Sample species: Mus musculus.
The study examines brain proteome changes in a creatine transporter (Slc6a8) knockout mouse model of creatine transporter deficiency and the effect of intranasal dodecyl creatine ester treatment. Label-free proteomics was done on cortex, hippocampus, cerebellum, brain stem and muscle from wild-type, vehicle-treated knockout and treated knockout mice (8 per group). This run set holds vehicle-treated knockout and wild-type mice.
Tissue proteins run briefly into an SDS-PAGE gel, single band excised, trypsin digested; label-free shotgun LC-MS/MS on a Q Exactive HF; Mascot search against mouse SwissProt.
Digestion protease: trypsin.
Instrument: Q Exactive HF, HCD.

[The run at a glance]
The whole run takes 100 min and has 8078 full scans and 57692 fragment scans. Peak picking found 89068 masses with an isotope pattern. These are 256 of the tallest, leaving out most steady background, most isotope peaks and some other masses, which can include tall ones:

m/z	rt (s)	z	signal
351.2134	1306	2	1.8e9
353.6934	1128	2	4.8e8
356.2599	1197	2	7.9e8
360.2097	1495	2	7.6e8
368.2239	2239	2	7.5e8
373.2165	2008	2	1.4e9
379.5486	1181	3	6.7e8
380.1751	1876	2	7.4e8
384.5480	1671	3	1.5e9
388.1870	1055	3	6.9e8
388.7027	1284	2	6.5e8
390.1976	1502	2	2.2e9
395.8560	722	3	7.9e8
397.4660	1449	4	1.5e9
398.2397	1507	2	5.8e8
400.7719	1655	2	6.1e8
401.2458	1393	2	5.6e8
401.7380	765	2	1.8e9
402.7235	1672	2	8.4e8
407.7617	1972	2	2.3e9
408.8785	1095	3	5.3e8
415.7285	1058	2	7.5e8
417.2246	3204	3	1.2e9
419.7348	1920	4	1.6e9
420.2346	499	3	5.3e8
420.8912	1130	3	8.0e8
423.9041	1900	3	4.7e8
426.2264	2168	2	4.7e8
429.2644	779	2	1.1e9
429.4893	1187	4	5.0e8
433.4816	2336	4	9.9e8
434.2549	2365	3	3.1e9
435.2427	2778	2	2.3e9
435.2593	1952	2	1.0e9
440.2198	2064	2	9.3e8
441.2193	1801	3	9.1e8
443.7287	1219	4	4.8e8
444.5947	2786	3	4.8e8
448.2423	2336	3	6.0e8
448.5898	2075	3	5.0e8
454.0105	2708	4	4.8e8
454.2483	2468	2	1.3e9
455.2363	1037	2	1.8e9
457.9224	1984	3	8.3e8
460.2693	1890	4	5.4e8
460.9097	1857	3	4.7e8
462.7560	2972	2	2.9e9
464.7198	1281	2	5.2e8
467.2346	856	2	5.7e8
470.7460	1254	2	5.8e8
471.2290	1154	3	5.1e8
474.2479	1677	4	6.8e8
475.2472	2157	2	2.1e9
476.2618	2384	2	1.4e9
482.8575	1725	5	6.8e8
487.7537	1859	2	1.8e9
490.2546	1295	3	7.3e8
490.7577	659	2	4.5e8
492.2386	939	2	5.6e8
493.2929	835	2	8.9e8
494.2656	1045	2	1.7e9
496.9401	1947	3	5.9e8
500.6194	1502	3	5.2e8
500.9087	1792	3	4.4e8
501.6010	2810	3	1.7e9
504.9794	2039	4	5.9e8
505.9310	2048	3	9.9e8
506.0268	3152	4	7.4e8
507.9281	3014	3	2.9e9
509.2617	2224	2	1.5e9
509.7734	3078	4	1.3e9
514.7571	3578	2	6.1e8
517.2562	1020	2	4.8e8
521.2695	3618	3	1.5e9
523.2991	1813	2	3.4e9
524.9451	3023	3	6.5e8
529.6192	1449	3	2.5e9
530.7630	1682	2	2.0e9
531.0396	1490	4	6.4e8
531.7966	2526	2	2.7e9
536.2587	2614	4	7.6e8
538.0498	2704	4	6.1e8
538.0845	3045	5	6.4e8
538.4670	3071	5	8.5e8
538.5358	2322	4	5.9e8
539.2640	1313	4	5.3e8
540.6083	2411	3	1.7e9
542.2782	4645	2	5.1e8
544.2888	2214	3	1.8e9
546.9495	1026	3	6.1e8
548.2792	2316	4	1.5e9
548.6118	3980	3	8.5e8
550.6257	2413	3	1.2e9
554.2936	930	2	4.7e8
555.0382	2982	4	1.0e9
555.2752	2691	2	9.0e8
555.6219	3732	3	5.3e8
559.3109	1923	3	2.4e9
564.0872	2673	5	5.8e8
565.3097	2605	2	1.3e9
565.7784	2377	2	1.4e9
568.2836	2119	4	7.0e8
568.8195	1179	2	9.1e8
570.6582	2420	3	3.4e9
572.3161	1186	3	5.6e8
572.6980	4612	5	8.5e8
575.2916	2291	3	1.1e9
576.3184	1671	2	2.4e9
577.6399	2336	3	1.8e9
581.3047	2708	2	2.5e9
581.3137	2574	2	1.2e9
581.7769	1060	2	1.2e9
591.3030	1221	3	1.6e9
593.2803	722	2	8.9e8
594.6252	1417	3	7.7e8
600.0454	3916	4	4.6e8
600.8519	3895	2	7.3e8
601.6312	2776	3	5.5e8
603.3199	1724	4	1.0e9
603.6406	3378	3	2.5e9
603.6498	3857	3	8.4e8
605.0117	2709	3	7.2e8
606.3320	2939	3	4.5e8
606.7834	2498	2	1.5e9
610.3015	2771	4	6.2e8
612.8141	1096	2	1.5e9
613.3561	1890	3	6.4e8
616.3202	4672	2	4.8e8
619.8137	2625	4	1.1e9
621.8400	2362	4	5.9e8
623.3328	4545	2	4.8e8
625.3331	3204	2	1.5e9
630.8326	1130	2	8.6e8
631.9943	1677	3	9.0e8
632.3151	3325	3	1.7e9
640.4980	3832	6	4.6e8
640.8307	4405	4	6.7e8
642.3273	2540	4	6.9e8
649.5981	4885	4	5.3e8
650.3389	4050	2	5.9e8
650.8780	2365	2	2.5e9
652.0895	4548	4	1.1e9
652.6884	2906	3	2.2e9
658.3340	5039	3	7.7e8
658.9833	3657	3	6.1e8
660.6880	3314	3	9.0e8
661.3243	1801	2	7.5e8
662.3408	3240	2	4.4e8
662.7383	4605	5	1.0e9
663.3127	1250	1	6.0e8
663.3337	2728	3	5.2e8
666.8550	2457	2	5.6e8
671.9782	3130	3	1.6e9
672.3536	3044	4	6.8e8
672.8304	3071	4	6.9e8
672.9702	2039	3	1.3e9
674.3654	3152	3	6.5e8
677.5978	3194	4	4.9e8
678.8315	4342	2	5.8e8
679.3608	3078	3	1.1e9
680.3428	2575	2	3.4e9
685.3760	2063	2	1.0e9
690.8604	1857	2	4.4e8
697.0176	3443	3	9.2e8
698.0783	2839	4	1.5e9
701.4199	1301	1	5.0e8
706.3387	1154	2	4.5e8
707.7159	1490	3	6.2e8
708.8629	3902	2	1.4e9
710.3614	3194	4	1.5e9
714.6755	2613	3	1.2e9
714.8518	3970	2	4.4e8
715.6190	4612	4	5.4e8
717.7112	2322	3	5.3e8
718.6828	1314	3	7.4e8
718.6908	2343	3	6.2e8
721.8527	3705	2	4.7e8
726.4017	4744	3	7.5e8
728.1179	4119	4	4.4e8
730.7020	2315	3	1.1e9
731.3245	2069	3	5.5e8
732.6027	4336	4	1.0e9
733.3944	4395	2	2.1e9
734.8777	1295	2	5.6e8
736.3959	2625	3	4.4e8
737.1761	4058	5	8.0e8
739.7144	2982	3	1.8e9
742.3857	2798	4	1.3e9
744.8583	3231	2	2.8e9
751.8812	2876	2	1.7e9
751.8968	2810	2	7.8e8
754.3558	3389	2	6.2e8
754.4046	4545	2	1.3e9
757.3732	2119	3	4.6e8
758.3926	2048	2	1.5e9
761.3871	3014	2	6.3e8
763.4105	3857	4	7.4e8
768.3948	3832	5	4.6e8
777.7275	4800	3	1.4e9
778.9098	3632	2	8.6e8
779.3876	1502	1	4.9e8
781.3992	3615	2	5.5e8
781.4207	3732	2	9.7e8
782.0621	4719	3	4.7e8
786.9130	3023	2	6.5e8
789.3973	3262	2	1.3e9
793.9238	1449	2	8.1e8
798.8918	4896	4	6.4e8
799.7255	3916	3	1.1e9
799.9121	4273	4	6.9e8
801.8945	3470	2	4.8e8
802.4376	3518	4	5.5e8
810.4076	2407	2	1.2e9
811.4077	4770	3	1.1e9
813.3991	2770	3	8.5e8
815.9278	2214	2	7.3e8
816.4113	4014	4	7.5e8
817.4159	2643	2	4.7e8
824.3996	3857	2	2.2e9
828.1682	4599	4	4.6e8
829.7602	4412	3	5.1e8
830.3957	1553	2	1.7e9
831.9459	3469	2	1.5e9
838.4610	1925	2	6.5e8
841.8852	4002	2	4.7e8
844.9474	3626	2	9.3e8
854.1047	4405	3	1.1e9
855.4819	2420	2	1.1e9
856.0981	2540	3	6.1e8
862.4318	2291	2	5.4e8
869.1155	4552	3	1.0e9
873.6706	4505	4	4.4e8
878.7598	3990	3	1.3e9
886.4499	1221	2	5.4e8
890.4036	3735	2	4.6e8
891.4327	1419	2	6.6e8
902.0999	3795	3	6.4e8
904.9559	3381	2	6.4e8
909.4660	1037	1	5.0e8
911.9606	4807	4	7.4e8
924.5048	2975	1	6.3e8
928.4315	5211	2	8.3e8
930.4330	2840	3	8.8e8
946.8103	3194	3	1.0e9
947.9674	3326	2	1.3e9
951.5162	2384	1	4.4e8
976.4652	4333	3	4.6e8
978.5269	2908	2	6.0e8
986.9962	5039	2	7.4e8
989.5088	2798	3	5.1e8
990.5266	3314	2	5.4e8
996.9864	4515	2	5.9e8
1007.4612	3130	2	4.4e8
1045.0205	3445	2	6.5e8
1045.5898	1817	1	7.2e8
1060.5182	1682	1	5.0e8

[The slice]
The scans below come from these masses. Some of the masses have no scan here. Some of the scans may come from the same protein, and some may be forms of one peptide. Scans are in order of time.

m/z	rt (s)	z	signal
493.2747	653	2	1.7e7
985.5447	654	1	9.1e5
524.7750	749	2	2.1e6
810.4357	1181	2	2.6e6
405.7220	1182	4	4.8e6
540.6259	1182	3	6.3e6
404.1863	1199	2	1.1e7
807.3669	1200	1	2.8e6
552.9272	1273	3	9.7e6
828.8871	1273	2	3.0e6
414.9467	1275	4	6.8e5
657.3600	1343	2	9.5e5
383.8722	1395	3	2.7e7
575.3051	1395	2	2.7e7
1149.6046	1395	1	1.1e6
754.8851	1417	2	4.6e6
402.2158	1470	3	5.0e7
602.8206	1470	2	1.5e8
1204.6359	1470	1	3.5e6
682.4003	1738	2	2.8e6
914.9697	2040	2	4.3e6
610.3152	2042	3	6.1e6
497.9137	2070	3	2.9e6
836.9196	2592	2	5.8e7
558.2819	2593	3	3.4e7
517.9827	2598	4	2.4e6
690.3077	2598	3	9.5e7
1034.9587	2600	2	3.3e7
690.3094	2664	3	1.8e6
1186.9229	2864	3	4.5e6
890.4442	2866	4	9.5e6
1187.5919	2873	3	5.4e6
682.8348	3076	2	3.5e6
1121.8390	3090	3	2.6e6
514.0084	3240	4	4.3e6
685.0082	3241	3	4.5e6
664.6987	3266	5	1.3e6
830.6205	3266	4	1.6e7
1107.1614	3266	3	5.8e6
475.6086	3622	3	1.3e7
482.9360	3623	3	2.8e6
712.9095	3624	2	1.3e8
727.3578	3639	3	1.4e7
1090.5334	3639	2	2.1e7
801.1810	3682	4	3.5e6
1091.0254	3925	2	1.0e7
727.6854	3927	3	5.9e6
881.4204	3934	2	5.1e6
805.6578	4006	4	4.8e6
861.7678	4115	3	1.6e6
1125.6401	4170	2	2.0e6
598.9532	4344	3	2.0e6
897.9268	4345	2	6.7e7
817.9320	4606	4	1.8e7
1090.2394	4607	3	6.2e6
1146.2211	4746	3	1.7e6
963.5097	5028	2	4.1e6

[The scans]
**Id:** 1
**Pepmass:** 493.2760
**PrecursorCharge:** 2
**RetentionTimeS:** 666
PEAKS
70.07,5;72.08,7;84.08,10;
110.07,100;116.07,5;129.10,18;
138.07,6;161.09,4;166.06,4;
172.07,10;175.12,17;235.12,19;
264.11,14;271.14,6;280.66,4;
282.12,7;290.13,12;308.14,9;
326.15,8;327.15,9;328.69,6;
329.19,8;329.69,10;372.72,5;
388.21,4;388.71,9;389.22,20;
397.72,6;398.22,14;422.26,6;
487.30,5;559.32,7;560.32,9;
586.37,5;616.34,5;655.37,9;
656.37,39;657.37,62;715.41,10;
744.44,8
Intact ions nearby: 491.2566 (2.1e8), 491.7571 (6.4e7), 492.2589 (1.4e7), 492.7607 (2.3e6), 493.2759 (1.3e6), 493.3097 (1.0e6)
Annotation: y4 487.30, y5 +V 586.37, y6 +E 715.41, b2 +NG 172.07, b3 +V 271.14, y1-H2O 129.10, immonium P 70.07, immonium V 72.08, immonium K-NH3 84.08
First choice: NGVEVRPSK
Confidence: strong, 90%

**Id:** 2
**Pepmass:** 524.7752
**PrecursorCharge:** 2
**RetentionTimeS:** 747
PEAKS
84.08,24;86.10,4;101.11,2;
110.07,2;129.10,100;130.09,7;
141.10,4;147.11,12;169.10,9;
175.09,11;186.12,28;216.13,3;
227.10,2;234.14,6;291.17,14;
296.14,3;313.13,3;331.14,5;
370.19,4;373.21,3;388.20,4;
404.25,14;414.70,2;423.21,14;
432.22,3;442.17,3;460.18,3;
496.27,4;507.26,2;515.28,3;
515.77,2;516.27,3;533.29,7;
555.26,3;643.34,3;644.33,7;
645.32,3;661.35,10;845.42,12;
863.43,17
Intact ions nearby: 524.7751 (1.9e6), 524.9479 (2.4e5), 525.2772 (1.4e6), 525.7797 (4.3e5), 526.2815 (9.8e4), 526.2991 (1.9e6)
Annotation: y1 +K 147.11, y2 +S 234.14, y3 +G 291.17, y4 +L 404.25, y5 +E 533.29, y6 +Q 661.35, y7 +W(+15.99) 863.43, y7++ 432.22, y8++ +K 496.27, b2 +GK 186.12, b3 +W(+15.99) 388.20, y1-H2O 129.10, y1-NH3 130.09, y2-H2O 216.13, y5-H2O 515.28, y6-H2O 643.34, y6-NH3 644.33, y7-H2O 845.42, y7-H2O++ 423.21, b2-NH3 169.10, b3-H2O 370.19, precursor-H2O++ 515.77, W(+15.99)Q internal 331.14, W(+15.99)QE-H2O internal 442.17, W(+15.99)QE internal 460.18, immonium K-NH3 84.08, immonium L/I 86.10, immonium K 101.11
First choice: GKW(+15.99)QELGSK
Confidence: strong, 90%

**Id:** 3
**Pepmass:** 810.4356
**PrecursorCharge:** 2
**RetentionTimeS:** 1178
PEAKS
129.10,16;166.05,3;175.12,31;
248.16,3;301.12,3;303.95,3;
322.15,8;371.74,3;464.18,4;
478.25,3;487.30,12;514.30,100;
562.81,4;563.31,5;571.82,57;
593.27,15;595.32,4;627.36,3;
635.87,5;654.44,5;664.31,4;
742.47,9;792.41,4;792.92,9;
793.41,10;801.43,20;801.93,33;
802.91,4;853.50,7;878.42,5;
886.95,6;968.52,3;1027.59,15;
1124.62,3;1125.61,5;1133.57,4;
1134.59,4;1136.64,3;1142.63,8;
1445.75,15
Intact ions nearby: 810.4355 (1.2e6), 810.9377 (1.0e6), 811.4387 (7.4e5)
Annotation: y1 +R 175.12, y4 +PSK 487.30, y6 +VR 742.47, y6++ 371.74, y9 +GVE 1027.59, y9++ 514.30, y10 +N(+0.98) 1142.63, y10++ 571.82, y11++ +K 635.87, b3 +WYK 478.25, b4 +N(+0.98) 593.27, b9 1133.57, b12 +PSK 1445.75, y7-H2O 853.50, y10-H2O 1124.62, y10-NH3 1125.61, y10-H2O++ 562.81, y10-NH3++ 563.31, a2 322.15, precursor-H2O++ 801.43, precursor-NH3++ 801.93
First choice: WYKN(+0.98)GVEVRPSKR
Confidence: very strong, 99%

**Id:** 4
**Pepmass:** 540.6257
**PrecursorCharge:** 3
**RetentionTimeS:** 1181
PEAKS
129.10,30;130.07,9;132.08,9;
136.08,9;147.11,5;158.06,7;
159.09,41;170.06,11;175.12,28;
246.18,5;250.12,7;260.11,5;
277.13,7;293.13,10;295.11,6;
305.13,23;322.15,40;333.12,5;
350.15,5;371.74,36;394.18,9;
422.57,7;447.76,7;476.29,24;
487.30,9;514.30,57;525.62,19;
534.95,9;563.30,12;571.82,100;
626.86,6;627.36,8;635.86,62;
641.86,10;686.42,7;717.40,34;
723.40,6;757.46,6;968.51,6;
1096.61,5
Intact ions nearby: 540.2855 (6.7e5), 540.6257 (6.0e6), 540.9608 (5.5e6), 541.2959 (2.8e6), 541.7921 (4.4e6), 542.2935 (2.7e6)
Same neutral mass as scan 3, in a different charge state and at about the same time. Recurring here: that scan's y1, y4, y6++, y9++, y10++ and y11++.
Annotation: y1 +R 175.12, y4 +PSK 487.30, y6++ +VR 371.74, y9++ +GVE 514.30, y10++ +N(+0.98) 571.82, y11++ +K 635.86, y12++ +Y 717.40, b2 +WY 350.15, y10-NH3++ 563.30, y11-H2O++ 626.86, y11-NH3++ 627.36, a2 322.15, precursor-NH3+++ 534.95, immonium Y 136.08, immonium W 159.09
First choice: WYKN(+0.98)GVEVRPSKR
Confidence: very strong, 99%

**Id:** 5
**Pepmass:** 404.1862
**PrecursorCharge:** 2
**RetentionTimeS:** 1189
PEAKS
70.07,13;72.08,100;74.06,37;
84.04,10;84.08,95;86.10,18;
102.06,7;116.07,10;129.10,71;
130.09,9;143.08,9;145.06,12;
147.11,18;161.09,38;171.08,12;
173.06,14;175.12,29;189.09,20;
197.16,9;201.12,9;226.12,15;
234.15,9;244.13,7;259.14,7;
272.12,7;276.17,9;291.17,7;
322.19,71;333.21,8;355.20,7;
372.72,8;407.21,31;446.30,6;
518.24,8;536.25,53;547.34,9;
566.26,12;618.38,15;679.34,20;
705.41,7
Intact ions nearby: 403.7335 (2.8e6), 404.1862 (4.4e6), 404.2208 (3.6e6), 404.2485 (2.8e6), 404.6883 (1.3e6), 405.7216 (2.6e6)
Annotation: y1 +R 175.12, y2 +T 276.17, y3 +M 407.21, y4 +E 536.25, b2 +DG 173.06, b3 +V 272.12, y2-NH3 259.14, y4-H2O 518.24, a2 145.06, a3 244.13, immonium V 72.08, immonium T 74.06, immonium E-H2O 84.04, immonium E 102.06
First choice: DGVEMTR
Confidence: very strong, 99%

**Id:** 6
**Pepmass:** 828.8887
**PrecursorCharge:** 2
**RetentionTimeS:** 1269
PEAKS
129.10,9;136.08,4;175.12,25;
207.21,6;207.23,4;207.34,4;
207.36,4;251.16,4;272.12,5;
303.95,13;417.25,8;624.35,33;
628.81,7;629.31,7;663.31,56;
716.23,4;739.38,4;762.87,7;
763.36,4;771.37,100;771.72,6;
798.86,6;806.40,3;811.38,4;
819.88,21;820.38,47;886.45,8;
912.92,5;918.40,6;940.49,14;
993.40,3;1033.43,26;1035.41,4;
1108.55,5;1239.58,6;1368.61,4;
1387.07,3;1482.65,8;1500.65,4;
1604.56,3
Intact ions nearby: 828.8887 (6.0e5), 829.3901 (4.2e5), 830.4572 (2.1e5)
Annotation: y1 +R 175.12, y5 624.35, y6 +D 739.38, y10++ 628.81, y13++ +GVE 771.37, b3 +DGV 272.12, b8 918.40, b9 +D 1033.43, b13 1482.65, y9-NH3 1108.55, y10-NH3 1239.58, y11-NH3 1368.61, y13-NH3++ 762.87, precursor-H2O++ 819.88, precursor-NH3++ 820.38, immonium Y 136.08, y10++ isotope 629.31
First choice: DGVEMTREDSYKAR
Confidence: strong, 90%

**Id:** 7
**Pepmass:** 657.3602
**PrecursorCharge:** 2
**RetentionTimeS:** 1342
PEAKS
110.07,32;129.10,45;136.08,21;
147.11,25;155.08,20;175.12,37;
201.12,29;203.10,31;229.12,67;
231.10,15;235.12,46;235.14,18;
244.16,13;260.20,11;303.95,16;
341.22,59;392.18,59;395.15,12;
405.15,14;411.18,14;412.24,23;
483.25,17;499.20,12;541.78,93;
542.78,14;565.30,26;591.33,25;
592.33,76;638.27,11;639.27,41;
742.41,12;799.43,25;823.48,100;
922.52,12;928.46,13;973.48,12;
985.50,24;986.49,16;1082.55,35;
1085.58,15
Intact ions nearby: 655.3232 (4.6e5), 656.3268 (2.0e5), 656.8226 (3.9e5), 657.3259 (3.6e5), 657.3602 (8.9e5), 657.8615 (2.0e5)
Annotation: y1 +K 147.11, y2 +P 244.16, y3 +P 341.22, y7 823.48, y7++ 412.24, y8 +V 922.52, b2 +VE 229.12, b3 +Y 392.18, y1-H2O 129.10, a2 201.12, immonium Y 136.08
First choice: VEYVPKQEPPK
Confidence: very strong, 99%

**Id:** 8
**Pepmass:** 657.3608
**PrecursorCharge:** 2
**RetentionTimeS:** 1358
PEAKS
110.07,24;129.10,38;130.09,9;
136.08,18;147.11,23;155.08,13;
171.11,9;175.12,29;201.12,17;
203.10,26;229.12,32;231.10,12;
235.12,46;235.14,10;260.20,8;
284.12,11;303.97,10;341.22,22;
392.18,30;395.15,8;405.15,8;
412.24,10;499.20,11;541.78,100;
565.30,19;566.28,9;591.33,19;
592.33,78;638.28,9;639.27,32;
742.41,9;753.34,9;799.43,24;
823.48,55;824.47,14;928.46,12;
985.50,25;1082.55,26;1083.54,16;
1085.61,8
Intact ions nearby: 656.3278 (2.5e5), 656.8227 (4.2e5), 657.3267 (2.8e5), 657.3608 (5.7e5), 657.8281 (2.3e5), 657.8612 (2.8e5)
The same precursor as scan 7 and at about the same time. The peaks in common include scan 7's b2, b3, y1, y3 and y7++.
Annotation: y1 +K 147.11, y3 +PP 341.22, y7++ 412.24, y9 +YV 1085.61, b2 +VE 229.12, b3 +Y 392.18, y1-H2O 129.10, y1-NH3 130.09, a2 201.12, immonium Y 136.08
First choice: VEYVPKQEPPK
Confidence: very strong, 99%

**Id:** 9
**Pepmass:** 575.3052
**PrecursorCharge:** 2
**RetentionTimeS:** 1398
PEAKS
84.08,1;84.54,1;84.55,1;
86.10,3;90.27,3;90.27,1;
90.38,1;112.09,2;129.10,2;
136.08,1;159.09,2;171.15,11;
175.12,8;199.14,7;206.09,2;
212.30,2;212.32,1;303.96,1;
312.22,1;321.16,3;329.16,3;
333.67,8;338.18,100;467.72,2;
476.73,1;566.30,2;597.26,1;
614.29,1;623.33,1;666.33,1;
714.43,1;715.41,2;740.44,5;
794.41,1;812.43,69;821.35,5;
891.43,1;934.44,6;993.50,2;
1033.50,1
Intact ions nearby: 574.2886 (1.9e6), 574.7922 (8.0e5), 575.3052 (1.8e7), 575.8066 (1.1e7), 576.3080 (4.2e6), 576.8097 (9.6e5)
Annotation: y1 +R 175.12, y2 +Y 338.18, y5 +RGD 666.33, y5++ 333.67, b2 +VV 199.14, b3 +L 312.22, b8 812.43, y2-NH3 321.16, y7-NH3 821.35, y8-NH3 934.44, y8-NH3++ 467.72, b8-H2O 794.41, a2 171.15, precursor-H2O++ 566.30, GDR internal 329.16, immonium L/I 86.10, immonium R-NH3 112.09, immonium Y 136.08
First choice: VVLGDRGDYR
Confidence: very strong, 98%

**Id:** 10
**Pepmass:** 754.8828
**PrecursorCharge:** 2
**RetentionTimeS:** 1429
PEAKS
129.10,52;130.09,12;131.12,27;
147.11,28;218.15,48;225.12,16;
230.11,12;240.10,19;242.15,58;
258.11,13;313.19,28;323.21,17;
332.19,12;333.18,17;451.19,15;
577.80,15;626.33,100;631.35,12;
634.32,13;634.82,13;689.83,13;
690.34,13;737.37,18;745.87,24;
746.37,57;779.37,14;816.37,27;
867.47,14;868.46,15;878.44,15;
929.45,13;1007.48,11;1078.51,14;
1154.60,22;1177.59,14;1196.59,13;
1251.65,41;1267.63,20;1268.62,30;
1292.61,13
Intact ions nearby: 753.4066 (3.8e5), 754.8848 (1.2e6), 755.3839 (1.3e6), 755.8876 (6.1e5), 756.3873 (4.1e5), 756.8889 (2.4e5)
Annotation: y1 +K 147.11, y4 +C(+57.02)SG 451.19, y7 +HLD 816.37, y8 +I 929.45, y10 +PK 1154.60, y10++ 577.80, y11 +P 1251.65, y11++ 626.33, b2 +QE 258.11, y1-H2O 129.10, y1-NH3 130.09, b2-H2O 240.10, a2 230.11, precursor-H2O++ 745.87, precursor-NH3++ 746.37, PPK internal 323.21
First choice: QEPPKIHLDC(+57.02)SGK
Confidence: strong, 95%

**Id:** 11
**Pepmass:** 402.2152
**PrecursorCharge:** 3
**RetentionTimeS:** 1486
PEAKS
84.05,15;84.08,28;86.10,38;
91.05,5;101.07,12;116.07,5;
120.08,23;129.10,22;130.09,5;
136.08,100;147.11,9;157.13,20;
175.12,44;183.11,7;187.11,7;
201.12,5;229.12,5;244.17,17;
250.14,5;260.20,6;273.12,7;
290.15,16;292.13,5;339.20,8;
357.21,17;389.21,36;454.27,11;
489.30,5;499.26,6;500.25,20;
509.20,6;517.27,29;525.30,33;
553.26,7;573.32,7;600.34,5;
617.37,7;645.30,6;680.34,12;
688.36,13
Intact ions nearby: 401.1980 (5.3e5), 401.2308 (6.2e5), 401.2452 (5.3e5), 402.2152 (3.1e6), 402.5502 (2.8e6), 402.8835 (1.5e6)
Annotation: y1 +R 175.12, y2 +D 290.15, y3 +V 389.21, y4 +Q 517.27, y5 +Y 680.34, b3 +KLD 357.21, b4 +P 454.27, b5 +A 525.30, b6 +Y 688.36, y2-NH3 273.12, y4-H2O 499.26, y4-NH3 500.25, y4-H2O++ 250.14, b3-H2O 339.20, LD-CO internal 201.12, LD internal 229.12, YQ internal 292.13, immonium Q-NH3 84.05, immonium K-NH3 84.08, immonium L/I 86.10, immonium Q 101.07, immonium Y 136.08
First choice: KLDPAYQVDR
Confidence: very strong, 99%

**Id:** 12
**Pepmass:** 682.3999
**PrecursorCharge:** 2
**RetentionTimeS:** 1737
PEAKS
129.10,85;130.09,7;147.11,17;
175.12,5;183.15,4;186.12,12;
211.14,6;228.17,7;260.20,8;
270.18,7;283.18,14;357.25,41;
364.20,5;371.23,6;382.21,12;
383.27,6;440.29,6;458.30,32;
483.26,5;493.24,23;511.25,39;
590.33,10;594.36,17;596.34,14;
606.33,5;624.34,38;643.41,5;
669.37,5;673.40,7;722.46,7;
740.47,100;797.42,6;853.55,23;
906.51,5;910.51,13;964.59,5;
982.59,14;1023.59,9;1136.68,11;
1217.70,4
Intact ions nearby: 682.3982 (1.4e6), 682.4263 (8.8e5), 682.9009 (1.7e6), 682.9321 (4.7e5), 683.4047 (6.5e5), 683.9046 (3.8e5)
Annotation: y1 +K 147.11, y2 +I 260.20, y4 +PT 458.30, y6 +GK 643.41, y7 +P 740.47, y8 +L 853.55, y9 +E 982.59, b4 382.21, b5 +E 511.25, b6 +L 624.34, b9 +PGK 906.51, b12 +PTI 1217.70, y1-H2O 129.10, y1-NH3 130.09, y4-H2O 440.29, y7-H2O 722.46, y9-H2O 964.59, b4-H2O 364.20, b5-H2O 493.24, b6-H2O 606.33, a5 483.26, a6 596.34, precursor-H2O++ 673.40, LP-CO internal 183.15, GK internal 186.12, LP internal 211.14, PGK internal 283.18, KEL internal 371.23, PGKPTI internal 594.36
First choice: VN(-17.03)GKELPGKPTIK
Confidence: moderate, 70%

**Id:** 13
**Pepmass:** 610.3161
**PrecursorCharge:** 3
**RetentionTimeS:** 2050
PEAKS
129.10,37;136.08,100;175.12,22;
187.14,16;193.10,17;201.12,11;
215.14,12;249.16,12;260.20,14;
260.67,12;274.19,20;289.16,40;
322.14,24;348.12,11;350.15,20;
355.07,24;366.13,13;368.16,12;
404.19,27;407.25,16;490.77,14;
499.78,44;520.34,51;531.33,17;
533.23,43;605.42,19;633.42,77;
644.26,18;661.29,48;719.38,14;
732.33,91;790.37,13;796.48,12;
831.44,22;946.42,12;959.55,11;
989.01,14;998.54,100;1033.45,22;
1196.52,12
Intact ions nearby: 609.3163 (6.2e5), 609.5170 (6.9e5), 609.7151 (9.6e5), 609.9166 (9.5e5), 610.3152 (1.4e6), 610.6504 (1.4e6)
Annotation: y1 +R 175.12, y3 +GG 289.16, y4 +D 404.19, y5 +E 533.23, y6 +Q 661.29, y7 +A 732.33, y9 +DV 946.42, y10 +S 1033.45, y11 +Y 1196.52, b3 +RHI 407.25, b4 +L 520.34, b4++ 260.67, b5 +I 633.42, b6 +Y 796.48, b8 +SD 998.54, b8++ 499.78, y6-NH3 644.26, y6-H2O++ 322.14, b8-H2O++ 490.77, a5 605.42, YSD-H2O internal 348.12, YSD internal 366.13, immonium Y 136.08
First choice: RHILIYSDVAQEDGGR
Confidence: very strong, 99%

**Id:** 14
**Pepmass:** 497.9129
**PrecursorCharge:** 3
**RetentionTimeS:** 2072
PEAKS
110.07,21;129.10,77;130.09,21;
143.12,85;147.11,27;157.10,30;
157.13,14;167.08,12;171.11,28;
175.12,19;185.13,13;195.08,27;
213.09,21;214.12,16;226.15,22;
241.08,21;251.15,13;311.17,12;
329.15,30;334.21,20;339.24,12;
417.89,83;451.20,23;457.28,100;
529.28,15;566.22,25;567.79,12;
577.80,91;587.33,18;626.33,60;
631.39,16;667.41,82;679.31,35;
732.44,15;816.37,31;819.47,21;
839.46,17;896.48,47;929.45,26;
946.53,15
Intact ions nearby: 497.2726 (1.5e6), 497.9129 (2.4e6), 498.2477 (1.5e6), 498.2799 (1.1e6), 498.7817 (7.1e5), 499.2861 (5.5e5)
Relative to scan 10, the neutral mass is about 17.03 Da lighter. Recurring here: scan 10's y1, y4, y7, y8, y10++ and y11++. Moved by the same mass: scan 10's b2 to 241.08.
Annotation: y1 +K 147.11, y4 +C(+57.02)SG 451.20, y5 +D 566.22, y6 +L 679.31, y7 +H 816.37, y8 +I 929.45, y9++ +K 529.28, y10++ +P 577.80, y11++ +P 626.33, y11+++ 417.89, b2 +(-17.03)-QE 241.08, y1-H2O 129.10, y1-NH3 130.09, a2 213.09, PKI internal 339.24, immonium H 110.07
First choice: (-17.03)-QEPPKIHLDC(+57.02)SGK
Confidence: very strong, 99%
Probable second peptide in the scan: VGGDPIPNVK, 2+, precursor 498.28. Ions: b2 157.10, b3 214.12, b4 329.15, y4 457.28, y6 667.41, y8 839.46, y9 896.48

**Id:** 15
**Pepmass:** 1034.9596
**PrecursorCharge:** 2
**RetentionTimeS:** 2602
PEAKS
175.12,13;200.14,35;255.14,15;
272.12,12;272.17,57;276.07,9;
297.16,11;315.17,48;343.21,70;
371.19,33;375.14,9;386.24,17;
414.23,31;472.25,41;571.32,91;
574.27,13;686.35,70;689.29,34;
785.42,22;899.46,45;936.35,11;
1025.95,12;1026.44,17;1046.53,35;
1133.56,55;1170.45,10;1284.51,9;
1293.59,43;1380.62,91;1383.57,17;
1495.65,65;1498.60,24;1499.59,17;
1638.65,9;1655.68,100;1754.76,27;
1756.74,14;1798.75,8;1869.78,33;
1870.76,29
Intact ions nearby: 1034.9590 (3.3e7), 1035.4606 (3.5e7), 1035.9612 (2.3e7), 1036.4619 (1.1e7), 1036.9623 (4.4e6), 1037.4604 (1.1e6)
Annotation: y1 +R 175.12, y2 +P 272.17, y3 +A 343.21, y4 +E 472.25, y5 +V 571.32, y6 +D 686.35, y7 +V 785.42, y8 +N 899.46, y9 +F 1046.53, y10 +S 1133.56, y11 +C(+57.02) 1293.59, y12 +S 1380.62, y13 +D 1495.65, y14 +C(+57.02) 1655.68, y15 +V 1754.76, y16 +D 1869.78, b2 +AK 200.14, b3 +D 315.17, b4 +V 414.23, b5 +C(+57.02) 574.27, b6 +D 689.29, b8 +SC(+57.02) 936.35, b10 +SF 1170.45, b11 +N 1284.51, b12 +V 1383.57, b13 +D 1498.60, y2-NH3 255.14, y14-NH3 1638.65, b3-H2O 297.16, a4 386.24, precursor-H2O++ 1025.95, precursor-NH3++ 1026.44, C(+57.02)D internal 276.07, DVC(+57.02) internal 375.14
First choice: AKDVC(+57.02)DSC(+57.02)SFNVDVEAPR
Confidence: very strong, 99%

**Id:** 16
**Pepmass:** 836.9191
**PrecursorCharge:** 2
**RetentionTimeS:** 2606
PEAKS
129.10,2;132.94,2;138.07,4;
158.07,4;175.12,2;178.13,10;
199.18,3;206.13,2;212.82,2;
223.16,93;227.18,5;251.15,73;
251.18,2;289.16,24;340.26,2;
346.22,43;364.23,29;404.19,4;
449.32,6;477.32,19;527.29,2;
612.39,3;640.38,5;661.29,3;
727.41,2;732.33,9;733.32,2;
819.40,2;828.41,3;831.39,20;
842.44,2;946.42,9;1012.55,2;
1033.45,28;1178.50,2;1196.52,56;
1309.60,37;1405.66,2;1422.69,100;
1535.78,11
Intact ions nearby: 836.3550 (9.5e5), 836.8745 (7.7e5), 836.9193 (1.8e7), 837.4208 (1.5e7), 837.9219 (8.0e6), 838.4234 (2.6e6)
Compared with scan 13, this peptide measures about 156.10 Da lighter. Shared peaks include that scan's y1, y3, y4, y6, y7, y9, y10 and y11. Moved by the same mass: scan 13's b3 to 251.15 (b2 here), b4 to 364.23 (b3 here), b5 to 477.32 (b4 here), b6 to 640.38 (b5 here), b8 to 842.44 (b7 here).
Annotation: y1 +R 175.12, y3 +GG 289.16, y4 +D 404.19, y6 +QE 661.29, y7 +A 732.33, y8 +V 831.39, y9 +D 946.42, y10 +S 1033.45, y11 +Y 1196.52, y12 +I 1309.60, y13 +L 1422.69, y14 +I 1535.78, b2 +HI 251.15, b3 +L 364.23, b4 +I 477.32, b5 +Y 640.38, b6 +S 727.41, b7 +D 842.44, b9 +VA 1012.55, y11-H2O 1178.50, y13-NH3 1405.66, b3-H2O 346.22, a2 223.16, a4 449.32, a5 612.39, precursor-NH3++ 828.41, IL-CO internal 199.18, IL internal 227.18, ILI internal 340.26
First choice: HILIYSDVAQEDGGR
Confidence: very strong, 99%

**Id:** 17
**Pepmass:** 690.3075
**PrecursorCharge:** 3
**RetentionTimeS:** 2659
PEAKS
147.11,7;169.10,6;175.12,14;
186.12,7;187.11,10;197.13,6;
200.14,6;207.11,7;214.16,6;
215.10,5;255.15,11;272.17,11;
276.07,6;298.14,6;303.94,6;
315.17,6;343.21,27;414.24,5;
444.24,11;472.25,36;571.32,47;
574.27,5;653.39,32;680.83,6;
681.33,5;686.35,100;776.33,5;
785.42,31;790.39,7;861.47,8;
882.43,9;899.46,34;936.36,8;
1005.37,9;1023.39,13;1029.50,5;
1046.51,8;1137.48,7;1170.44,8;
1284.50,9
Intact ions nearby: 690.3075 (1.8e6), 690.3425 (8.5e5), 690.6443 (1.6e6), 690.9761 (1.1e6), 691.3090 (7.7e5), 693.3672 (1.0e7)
The same neutral mass as scan 15, at another charge. Recurring here: that scan's y1, y2, y3, y4, y5, y6, y7 and y8.
Annotation: y1 +R 175.12, y2 +P 272.17, y3 +A 343.21, y4 +E 472.25, y5 +V 571.32, y6 +D 686.35, y7 +V 785.42, y8 +N 899.46, b2 +AK 200.14, b3 +D 315.17, b4 +V 414.24, b5 +C(+57.02) 574.27, b7 +DS 776.33, b8 +C(+57.02) 936.36, b9 +S 1023.39, b11 +FN 1284.50, y2-NH3 255.15, y8-NH3 882.43, y9-NH3 1029.50, b3-NH3 298.14, b9-H2O 1005.37, AP internal 169.10, DV-CO internal 187.11, DV internal 215.10, C(+57.02)D internal 276.07
First choice: AKDVC(+57.02)DSC(+57.02)SFNVDVEAPR
Confidence: very strong, 99%

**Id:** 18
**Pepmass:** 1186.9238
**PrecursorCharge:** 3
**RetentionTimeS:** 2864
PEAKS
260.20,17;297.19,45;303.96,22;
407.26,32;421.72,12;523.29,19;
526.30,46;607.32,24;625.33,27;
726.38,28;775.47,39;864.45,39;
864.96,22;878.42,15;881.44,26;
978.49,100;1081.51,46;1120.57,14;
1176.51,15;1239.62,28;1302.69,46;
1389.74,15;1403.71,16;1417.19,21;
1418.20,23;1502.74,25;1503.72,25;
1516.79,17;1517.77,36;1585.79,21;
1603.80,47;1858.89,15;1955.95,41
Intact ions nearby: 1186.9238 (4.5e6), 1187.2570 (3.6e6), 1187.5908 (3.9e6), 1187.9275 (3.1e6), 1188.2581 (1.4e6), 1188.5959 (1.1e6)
Annotation: y2 +LK 260.20, y3 +F 407.26, y7 775.47, y12 1302.69, y13 +S 1389.74, y14 +Q 1517.77, y16++ +ED 881.44, y17 +P 1858.89, y18 +P 1955.95, y18++ 978.49, y23++ 1239.62, y26++ +PEE 1417.19, b6 625.33, b7 +T 726.38, b10 +PEE 1081.51, b13 +PPK 1403.71, b15 +EA 1603.80, b6-H2O 607.32, b15-H2O 1585.79, PAK internal 297.19, PPKEA internal 523.29, PAKQT internal 526.30
First choice: EAPAKQTPEEPPKEAPPEDQSPTAEEPTGIFLK
Confidence: strong, 90%

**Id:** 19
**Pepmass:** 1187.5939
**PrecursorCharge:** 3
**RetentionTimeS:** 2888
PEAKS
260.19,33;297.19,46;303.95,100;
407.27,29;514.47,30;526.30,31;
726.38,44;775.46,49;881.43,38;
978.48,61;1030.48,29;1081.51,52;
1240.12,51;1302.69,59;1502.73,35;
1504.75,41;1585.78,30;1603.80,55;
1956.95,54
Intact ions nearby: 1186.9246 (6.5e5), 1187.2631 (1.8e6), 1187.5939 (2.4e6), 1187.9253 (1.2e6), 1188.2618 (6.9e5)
Annotation: y2 +LK 260.19, y3 +F 407.27, y7 775.46, y12 1302.69, y16++ 881.43, y18++ +PP 978.48, b7 726.38, b10 +PEE 1081.51, b15 1603.80, b15-H2O 1585.78, PAK internal 297.19, PAKQT internal 526.30
First choice: EAPAKQTPEEPPKEAPPEDQSPTAEEPTGIFLK isolated at M+2
Confidence: strong, 85%

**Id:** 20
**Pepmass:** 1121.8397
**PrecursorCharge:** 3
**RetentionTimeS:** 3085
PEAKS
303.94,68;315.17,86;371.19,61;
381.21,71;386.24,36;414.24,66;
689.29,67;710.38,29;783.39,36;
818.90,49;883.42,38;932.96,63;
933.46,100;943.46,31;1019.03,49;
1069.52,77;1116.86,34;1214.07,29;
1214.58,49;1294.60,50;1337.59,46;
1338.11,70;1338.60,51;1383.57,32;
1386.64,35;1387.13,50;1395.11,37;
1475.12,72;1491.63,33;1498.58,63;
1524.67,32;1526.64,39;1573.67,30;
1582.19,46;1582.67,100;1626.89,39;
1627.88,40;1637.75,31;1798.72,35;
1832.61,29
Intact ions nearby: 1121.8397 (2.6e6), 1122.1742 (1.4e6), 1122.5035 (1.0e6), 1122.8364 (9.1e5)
Annotation: y3 +SFK 381.21, y6 +SLE 710.38, y10 1069.52, y14++ 783.39, y15++ +A 818.90, y16++ +E 883.42, y17++ +V 932.96, y22++ 1214.07, y24++ +SC(+57.02) 1337.59, y25++ +D 1395.11, y26++ +C(+57.02) 1475.12, y27++ +V 1524.67, y28++ +D 1582.19, b3 +AKD 315.17, b4 +V 414.24, b6 +C(+57.02)D 689.29, b12 1383.57, b13 +D 1498.58, b27++ 1491.63, y12-H2O 1294.60, y28-NH3++ 1573.67, b28-NH3++ 1526.64, a4 386.24, y17++ isotope 933.46, y22++ isotope 1214.58
First choice: AKDVC(+57.02)DSC(+57.02)SFNVDVEAPRQDSSGQSLESFK isolated at M+1
Confidence: strong, 90%

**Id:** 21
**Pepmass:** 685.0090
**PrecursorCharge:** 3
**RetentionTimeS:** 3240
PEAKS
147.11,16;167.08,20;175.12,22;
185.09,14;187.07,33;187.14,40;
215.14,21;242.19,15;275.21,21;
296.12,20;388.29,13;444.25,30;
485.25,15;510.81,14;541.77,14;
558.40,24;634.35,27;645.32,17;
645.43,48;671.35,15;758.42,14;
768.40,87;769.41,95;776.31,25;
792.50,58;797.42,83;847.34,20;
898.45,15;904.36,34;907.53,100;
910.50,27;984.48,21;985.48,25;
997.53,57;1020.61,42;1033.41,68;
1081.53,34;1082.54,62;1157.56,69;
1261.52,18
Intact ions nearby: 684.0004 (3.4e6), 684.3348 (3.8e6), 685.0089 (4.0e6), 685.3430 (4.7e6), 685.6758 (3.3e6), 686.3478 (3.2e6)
Annotation: y1 +K 147.11, y2 +K 275.21, y3 +L 388.29, y5 +GL 558.40, y6 +S 645.43, y7 +F 792.50, y8 +D 907.53, y9 +L 1020.61, y9++ 510.81, b8 776.31, b9 +A 847.34, b10 +G 904.36, b11 +E 1033.41, b13 +LD 1261.52
First choice: SGDGKSEDAGELDFSGLLKK
Confidence: very strong, 99%

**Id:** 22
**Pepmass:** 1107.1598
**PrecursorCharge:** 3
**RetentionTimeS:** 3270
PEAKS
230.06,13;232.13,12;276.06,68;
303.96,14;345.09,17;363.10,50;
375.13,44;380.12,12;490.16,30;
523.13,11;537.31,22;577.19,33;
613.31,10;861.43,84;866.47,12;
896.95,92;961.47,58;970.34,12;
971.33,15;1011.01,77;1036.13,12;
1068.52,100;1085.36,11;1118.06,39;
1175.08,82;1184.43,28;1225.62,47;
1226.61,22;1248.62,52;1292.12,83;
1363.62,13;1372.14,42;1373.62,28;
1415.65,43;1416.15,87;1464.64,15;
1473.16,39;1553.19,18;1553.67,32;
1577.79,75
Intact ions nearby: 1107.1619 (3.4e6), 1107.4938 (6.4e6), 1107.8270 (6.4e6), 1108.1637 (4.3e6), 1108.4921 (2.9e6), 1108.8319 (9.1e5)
Annotation: y4 537.31, y7 +SLE 866.47, y11 1225.62, y11++ 613.31, y15++ 861.43, y16++ +A 896.95, y17++ +E 961.47, y18++ +V 1011.01, y19++ +D 1068.52, y20++ +V 1118.06, y21++ +N 1175.08, y22++ +F 1248.62, y23++ +S 1292.12, y24++ +C(+57.02) 1372.14, y25++ +S 1415.65, y26++ +D 1473.16, y27++ +C(+57.02) 1553.19, b3 +DVC(+57.02) 375.13, b4 +D 490.16, b5 +S 577.19, b8 +C(+57.02)SF 971.33, b9 +N 1085.36, b10 +V 1184.43, y24-NH3++ 1363.62, y26-NH3++ 1464.64, C(+57.02)D internal 276.06, C(+57.02)DS-H2O internal 345.09, C(+57.02)DS internal 363.10, C(+57.02)DSC(+57.02) internal 523.13, y25++ isotope 1416.15
First choice: DVC(+57.02)DSC(+57.02)SFNVDVEAPRQDSSGQSLESFKR
Confidence: very strong, 99%

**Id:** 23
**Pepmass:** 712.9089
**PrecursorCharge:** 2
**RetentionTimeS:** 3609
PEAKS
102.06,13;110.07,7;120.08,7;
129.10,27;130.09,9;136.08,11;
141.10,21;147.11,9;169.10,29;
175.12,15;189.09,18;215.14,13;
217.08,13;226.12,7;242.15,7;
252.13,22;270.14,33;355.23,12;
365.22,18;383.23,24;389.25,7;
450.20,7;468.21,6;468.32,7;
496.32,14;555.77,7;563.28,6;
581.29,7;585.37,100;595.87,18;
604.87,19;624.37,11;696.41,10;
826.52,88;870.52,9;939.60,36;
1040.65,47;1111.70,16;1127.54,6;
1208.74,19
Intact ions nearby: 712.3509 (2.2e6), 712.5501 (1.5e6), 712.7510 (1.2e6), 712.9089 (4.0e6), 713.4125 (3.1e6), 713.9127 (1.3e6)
Annotation: y1 +R 175.12, y3 +TI 389.25, y5 +PV 585.37, y7 +LQ 826.52, y8 +L 939.60, y9 +T 1040.65, y11 +PA 1208.74, y11++ 604.87, b2 +SE 217.08, y6-NH3 696.41, y11-H2O++ 595.87, b5-H2O 468.21, b6-H2O 581.29, a2 189.09, PA-CO internal 141.10, PA internal 169.10, TL internal 215.14, QP internal 226.12, LQ internal 242.15, PAT-H2O internal 252.13, PAT internal 270.14, LLQ internal 355.23, PATL internal 383.23, PATLL internal 496.32, PATLLQ internal 624.37, immonium E 102.06
First choice: SEPATLLQPVTIR
Confidence: very strong, 99%

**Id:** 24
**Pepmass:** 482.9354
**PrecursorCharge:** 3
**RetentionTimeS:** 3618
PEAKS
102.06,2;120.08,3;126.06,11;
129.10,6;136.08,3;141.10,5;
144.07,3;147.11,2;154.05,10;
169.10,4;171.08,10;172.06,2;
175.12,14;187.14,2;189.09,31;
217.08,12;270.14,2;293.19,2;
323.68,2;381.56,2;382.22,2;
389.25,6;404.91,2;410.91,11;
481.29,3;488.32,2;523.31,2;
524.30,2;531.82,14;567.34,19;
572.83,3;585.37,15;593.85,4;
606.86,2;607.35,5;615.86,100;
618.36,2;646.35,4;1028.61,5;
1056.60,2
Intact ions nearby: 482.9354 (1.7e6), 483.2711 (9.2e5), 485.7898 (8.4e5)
Annotation: none made
First choice: no reliable match

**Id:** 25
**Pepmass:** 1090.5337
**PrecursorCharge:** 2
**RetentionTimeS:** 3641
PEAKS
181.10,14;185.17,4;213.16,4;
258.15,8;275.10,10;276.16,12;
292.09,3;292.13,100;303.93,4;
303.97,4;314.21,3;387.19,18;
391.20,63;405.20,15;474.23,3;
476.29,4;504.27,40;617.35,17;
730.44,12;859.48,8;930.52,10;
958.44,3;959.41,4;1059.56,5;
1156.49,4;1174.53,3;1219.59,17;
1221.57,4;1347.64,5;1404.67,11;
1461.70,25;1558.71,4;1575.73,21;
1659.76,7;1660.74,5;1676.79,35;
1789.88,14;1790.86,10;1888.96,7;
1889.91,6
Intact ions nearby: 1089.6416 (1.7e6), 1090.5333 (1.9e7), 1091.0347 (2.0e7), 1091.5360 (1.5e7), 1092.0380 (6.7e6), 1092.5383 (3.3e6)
Annotation: y2 +EK 276.16, y3 +E 405.20, y4 +V 504.27, y5 +I 617.35, y6 +L 730.44, y7 +E 859.48, y8 +A 930.52, y9 +E 1059.56, y10 +C(+57.02) 1219.59, y11 +Q 1347.64, y12 +G 1404.67, y13 +G 1461.70, y14 +N 1575.73, y16 +IT 1789.88, y17 +V 1888.96, b2 +YQ 292.13, b3 +V 391.20, b15 1676.79, y2-H2O 258.15, y3-H2O 387.19, y14-NH3 1558.71, b2-NH3 275.10, b15-NH3 1659.76, VI-CO internal 185.17, VI internal 213.16, VIT internal 314.21
First choice: YQVITNGGQC(+57.02)EAELIVEEK
Confidence: very strong, 99%

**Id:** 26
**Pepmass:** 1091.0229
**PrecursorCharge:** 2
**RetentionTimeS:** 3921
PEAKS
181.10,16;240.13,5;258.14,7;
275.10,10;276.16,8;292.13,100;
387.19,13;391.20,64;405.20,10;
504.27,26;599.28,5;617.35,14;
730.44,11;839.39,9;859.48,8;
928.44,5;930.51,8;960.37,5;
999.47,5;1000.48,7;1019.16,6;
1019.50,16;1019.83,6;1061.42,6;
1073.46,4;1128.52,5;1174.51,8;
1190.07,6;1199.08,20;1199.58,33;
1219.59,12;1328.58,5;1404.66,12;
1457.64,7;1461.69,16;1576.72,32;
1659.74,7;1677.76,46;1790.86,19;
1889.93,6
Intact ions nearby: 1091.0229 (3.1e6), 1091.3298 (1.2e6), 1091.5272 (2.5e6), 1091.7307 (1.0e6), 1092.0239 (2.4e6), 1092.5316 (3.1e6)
Relative to scan 25, this peptide measures about 0.98 Da heavier. Recurring here: that scan's y4, y5, y6, y7, y8, y10, y12 and y13. Shifted by that mass: scan 25's b15 to 1677.76, y14 to 1576.72, y16 to 1790.86, y17 to 1889.93.
Annotation: y2 +EK 276.16, y3 +E 405.20, y4 +V 504.27, y5 +I 617.35, y6 +L 730.44, y7 +E 859.48, y8 +A 930.51, y10 +C(+57.02)E 1219.59, y12 +GQ 1404.66, y13 +G 1461.69, y14 +N(+0.98) 1576.72, y15++ +T 839.39, y16 +I 1790.86, y17 +V 1889.93, b2 +YQ 292.13, b3 +V 391.20, b15 1677.76, y2-H2O 258.14, y3-H2O 387.19, y18-H2O++ 1000.48, b2-NH3 275.10
First choice: YQVITN(+0.98)GGQC(+57.02)EAELIVEEK
Confidence: very strong, 99%

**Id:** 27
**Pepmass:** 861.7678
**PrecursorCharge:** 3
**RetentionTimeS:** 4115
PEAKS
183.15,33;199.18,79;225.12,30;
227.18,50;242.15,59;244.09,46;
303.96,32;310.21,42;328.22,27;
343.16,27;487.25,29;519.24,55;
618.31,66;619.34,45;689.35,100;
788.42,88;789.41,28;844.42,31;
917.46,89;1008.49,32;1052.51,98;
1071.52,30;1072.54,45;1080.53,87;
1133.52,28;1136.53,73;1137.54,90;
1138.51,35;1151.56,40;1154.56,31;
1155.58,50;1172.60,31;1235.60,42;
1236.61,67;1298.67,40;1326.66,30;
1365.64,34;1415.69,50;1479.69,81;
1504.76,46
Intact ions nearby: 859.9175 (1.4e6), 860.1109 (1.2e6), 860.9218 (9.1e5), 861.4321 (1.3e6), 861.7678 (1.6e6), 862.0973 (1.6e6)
Annotation: y4 519.24, y5 +V 618.31, y6 +A 689.35, y7 +V 788.42, y8 +E 917.46, y9 +Y 1080.53, y10 +A 1151.56, b2 +IL 227.18, b3 +T 328.22, b3-H2O 310.21, a2 199.18, VQD internal 343.16
First choice: ILTINKC(+57.02)TLADDAAYEVAVQDEK isolated at M+3
Confidence: weak, 55%
Could also be: ILTIN(+0.98)KC(+57.02)TLADDAAYEVAVQDEK isolated at M+2 - very weak, 35%

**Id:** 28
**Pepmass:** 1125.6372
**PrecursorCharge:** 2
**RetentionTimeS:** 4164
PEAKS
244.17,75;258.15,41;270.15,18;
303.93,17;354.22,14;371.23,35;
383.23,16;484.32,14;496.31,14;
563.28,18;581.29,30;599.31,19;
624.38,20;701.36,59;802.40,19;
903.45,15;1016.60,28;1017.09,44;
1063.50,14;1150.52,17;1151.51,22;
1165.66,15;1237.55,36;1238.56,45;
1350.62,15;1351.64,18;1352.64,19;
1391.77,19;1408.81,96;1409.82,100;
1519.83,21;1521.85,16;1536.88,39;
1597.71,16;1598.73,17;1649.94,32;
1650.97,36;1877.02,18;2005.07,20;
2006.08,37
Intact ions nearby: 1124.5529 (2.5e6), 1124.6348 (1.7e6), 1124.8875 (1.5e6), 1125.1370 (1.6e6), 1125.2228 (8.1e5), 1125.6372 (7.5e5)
Annotation: y2 +PK 244.17, y12 1408.81, y13 +Q 1536.88, y14 +L 1649.94, y18++ 1016.60, b6 599.31, b17 1877.02, b18 +Q 2005.07, y3-H2O 354.22, y12-NH3 1391.77, y13-NH3 1519.83, b6-H2O 581.29, PAT internal 270.15, PATL internal 383.23, PATLL internal 496.31, y12 isotope 1409.82, b18 isotope 2006.08
First choice: SEPATLLQPVTIREIVEQPK isolated at M+2
Confidence: strong, 90%

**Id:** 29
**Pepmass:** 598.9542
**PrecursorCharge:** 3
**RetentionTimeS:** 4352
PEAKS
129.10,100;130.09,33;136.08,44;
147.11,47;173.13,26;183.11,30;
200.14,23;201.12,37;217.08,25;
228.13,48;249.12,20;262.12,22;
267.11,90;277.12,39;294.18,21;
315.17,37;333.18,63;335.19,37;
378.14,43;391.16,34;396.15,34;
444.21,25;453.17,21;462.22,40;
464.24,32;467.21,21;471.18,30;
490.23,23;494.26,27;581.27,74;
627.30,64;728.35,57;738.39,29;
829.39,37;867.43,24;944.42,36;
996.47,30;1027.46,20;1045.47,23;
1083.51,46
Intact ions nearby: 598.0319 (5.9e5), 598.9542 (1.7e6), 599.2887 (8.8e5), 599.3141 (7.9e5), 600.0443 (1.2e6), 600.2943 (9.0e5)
Annotation: y1 +K 147.11, y3 +ST 335.19, y4 +E 464.24, y5 +Y 627.30, y6 +T 728.35, y7 +T 829.39, y8 +D 944.42, y9 +T 1045.47, b2 +IN 228.13, y1-H2O 129.10, y1-NH3 130.09, y9-H2O 1027.46, a2 200.14, NFE internal 391.16, NFEV internal 490.23, immonium Y 136.08
First choice: INFEVFTDTTYESTK
Confidence: very strong, 99%

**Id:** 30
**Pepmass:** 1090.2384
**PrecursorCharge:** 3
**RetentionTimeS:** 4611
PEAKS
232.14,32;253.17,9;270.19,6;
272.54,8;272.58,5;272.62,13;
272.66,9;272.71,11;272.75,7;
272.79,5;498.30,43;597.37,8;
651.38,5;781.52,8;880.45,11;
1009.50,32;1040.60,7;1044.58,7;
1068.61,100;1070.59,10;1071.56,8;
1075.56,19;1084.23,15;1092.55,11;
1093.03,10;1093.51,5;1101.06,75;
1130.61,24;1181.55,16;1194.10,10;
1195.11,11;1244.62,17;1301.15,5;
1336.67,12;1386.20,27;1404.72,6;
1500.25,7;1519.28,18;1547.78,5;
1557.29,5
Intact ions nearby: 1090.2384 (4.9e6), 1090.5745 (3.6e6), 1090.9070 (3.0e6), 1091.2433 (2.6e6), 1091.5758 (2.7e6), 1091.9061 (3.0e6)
Annotation: y2 +GR 232.14, y8 880.45, y9 +E 1009.50, y11 +GD 1181.55, y20++ 1101.06, y22++ +GE 1194.10, y23++ +T 1244.62, y24++ +I 1301.15, y25++ +A 1336.67, y26++ +V 1386.20, y28++ +LD 1500.25, b2 +LR 270.19, b4 +LD 498.30, b5 +V 597.37, b10 1068.61, b19++ 1044.58, b21++ +GD 1130.61, b22++ +E 1195.11, b28++ 1519.28, b29++ +G 1547.78, y20-NH3++ 1092.55, b2-NH3 253.17, b6-NH3 651.38, precursor-H2O+++ 1084.23
First choice: LRLDVAITGEPPPTATWLRGDEVFTATEGR
Confidence: strong, 90%

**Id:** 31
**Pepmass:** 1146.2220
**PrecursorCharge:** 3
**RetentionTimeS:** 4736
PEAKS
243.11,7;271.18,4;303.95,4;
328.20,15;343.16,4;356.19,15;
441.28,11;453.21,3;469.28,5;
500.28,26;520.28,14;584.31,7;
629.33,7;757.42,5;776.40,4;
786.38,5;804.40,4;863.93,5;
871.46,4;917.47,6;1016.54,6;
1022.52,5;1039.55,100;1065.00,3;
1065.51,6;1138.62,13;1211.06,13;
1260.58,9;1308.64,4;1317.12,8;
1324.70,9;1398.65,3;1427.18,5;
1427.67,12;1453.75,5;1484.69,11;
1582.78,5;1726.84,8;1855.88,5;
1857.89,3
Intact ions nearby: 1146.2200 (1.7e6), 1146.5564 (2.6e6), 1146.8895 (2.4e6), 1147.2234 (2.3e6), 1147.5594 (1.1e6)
Annotation: y4 500.28, y5 +E 629.33, y6 +K 757.42, y7 +N 871.46, y9 +PA 1039.55, y9++ 520.28, y10 +V 1138.62, y11 +W 1324.70, y12 +E 1453.75, y13 +E 1582.78, y15 +GS 1726.84, y15++ 863.93, y16 +E 1855.88, y18++ +C(+57.02)L 1065.00, y20++ +EY 1211.06, y21++ +V 1260.58, y22++ +L 1317.12, y23++ +Y 1398.65, y24++ +G 1427.18, y25++ +D 1484.69, b5 356.19, b6 +I 469.28, b7 +D 584.31, b9 +GY 804.40, b10 +L 917.47, b11 +V 1016.54, b13 +EY 1308.64, y9-NH3 1022.52, b9-H2O 786.38, a5 328.20, a6 441.28, a9 776.40, GAGG internal 243.11, GGID internal 343.16, y24++ isotope 1427.67
First choice: IGAGGIDGYLVEYC(+57.02)LEGSEEWVPANKEPVER
Confidence: very strong, 99%

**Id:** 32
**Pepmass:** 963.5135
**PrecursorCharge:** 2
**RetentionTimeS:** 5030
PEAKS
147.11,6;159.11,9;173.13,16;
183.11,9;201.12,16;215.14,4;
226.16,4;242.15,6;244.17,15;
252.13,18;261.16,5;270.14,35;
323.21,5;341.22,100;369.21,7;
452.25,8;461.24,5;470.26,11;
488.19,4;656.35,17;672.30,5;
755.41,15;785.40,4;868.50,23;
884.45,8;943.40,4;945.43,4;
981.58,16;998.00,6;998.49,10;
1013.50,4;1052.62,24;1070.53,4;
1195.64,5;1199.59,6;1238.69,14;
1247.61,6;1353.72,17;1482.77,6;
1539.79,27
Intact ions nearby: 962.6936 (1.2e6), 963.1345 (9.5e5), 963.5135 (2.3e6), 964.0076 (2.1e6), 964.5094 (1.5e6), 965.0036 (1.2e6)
Annotation: y1 +K 147.11, y2 +P 244.17, y3 +P 341.22, y4 +E 470.26, y5 +W 656.35, y6 +V 755.41, y7 +L 868.50, y8 +I 981.58, y9 +A 1052.62, y10 +W 1238.69, y11 +D 1353.72, y12 +E 1482.77, y13 +G 1539.79, b2 +VT 201.12, b9 945.43, y2-H2O 226.16, y3-H2O 323.21, y4-H2O 452.25, b2-H2O 183.11, b3-H2O 270.14, b4-H2O 369.21, a2 173.13
First choice: VTSVGEDWAILVWEPPK
Confidence: strong, 90%

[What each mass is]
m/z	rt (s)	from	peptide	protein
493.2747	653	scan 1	NGVEVRPSK	Mybpc2
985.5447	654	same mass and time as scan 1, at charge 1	NGVEVRPSK	Mybpc2
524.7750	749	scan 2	GKW(+15.99)QELGSK	Mybpc2
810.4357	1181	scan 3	WYKN(+0.98)GVEVRPSKR	Mybpc2
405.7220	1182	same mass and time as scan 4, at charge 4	WYKN(+0.98)GVEVRPSKR	Mybpc2
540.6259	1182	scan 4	WYKN(+0.98)GVEVRPSKR	Mybpc2
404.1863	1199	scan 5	DGVEMTR	Mybpc2
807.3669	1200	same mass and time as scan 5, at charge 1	DGVEMTR	Mybpc2
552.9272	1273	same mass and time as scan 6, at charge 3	DGVEMTREDSYKAR	Mybpc2
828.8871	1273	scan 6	DGVEMTREDSYKAR	Mybpc2
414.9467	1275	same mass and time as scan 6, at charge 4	DGVEMTREDSYKAR	Mybpc2
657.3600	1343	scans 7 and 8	VEYVPKQEPPK	Mybpc2
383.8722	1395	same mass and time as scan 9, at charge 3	VVLGDRGDYR	Mybpc2
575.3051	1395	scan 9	VVLGDRGDYR	Mybpc2
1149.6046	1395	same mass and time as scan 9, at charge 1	VVLGDRGDYR	Mybpc2
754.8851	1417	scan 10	QEPPKIHLDC(+57.02)SGK	Mybpc2
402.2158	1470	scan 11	KLDPAYQVDR	Mybpc2
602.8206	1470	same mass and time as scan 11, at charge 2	KLDPAYQVDR	Mybpc2
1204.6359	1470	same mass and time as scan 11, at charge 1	KLDPAYQVDR	Mybpc2
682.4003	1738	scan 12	VN(-17.03)GKELPGKPTIK (uncertain)	Mybpc2, if the peptide is right
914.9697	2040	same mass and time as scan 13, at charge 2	RHILIYSDVAQEDGGR	Mybpc2
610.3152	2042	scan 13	RHILIYSDVAQEDGGR	Mybpc2
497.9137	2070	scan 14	(-17.03)-QEPPKIHLDC(+57.02)SGK	Mybpc2
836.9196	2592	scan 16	HILIYSDVAQEDGGR	Mybpc2
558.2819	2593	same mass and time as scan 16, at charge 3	HILIYSDVAQEDGGR	Mybpc2
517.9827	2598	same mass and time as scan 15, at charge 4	AKDVC(+57.02)DSC(+57.02)SFNVDVEAPR	Mybpc2
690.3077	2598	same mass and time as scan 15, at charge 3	AKDVC(+57.02)DSC(+57.02)SFNVDVEAPR	Mybpc2
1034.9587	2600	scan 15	AKDVC(+57.02)DSC(+57.02)SFNVDVEAPR	Mybpc2
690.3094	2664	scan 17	AKDVC(+57.02)DSC(+57.02)SFNVDVEAPR	Mybpc2
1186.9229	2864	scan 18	EAPAKQTPEEPPKEAPPEDQSPTAEEPTGIFLK	Mybpc2
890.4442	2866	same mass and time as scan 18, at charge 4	EAPAKQTPEEPPKEAPPEDQSPTAEEPTGIFLK	Mybpc2
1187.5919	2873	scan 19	EAPAKQTPEEPPKEAPPEDQSPTAEEPTGIFLK isolated at M+2	Mybpc2
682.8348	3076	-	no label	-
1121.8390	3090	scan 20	AKDVC(+57.02)DSC(+57.02)SFNVDVEAPRQDSSGQSLESFK isolated at M+1	Mybpc2
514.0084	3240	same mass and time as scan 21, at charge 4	SGDGKSEDAGELDFSGLLKK	Mybpc2
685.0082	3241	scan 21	SGDGKSEDAGELDFSGLLKK	Mybpc2
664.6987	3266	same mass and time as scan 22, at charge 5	DVC(+57.02)DSC(+57.02)SFNVDVEAPRQDSSGQSLESFKR	Mybpc2
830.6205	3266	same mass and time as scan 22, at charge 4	DVC(+57.02)DSC(+57.02)SFNVDVEAPRQDSSGQSLESFKR	Mybpc2
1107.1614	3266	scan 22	DVC(+57.02)DSC(+57.02)SFNVDVEAPRQDSSGQSLESFKR	Mybpc2
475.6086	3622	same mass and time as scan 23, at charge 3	SEPATLLQPVTIR	Mybpc2
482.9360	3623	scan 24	no label	-
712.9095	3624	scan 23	SEPATLLQPVTIR	Mybpc2
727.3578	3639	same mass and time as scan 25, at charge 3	YQVITNGGQC(+57.02)EAELIVEEK	Mybpc2
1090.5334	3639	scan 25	YQVITNGGQC(+57.02)EAELIVEEK	Mybpc2
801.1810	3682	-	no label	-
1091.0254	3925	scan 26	YQVITN(+0.98)GGQC(+57.02)EAELIVEEK	Mybpc2
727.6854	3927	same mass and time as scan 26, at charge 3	YQVITN(+0.98)GGQC(+57.02)EAELIVEEK	Mybpc2
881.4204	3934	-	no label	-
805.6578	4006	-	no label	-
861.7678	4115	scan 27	ILTINKC(+57.02)TLADDAAYEVAVQDEK isolated at M+3 (uncertain)	Mybpc2
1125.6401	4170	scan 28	SEPATLLQPVTIREIVEQPK isolated at M+2	Mybpc2
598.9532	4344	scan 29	INFEVFTDTTYESTK	Mybpc2
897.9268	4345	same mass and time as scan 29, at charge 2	INFEVFTDTTYESTK	Mybpc2
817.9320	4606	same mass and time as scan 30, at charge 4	LRLDVAITGEPPPTATWLRGDEVFTATEGR	Mybpc2
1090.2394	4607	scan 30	LRLDVAITGEPPPTATWLRGDEVFTATEGR	Mybpc2
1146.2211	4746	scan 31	IGAGGIDGYLVEYC(+57.02)LEGSEEWVPANKEPVER	Mybpc2
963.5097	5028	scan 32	VTSVGEDWAILVWEPPK	Mybpc2

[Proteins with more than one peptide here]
- Scans 1, 2, 3, 4, 5, 6, 7, 8, 9, 10, 11, 13, 14, 15, 16, 17, 18, 19, 20, 21, 22, 23, 25, 26, 27, 28, 29, 30, 31 and 32: 24 peptides of Myosin-binding protein C, fast-type (Mybpc2, Q5XKE0). These scans cover residues 20-52, 87-95, 122-131, 136-186, 256-265, 307-329, 376-389, 398-432, 466-478, 525-543, 557-586, 642-658, 683-697, 758-788 and 815-834 of its 1136 residues. Scan 12 may belong here too.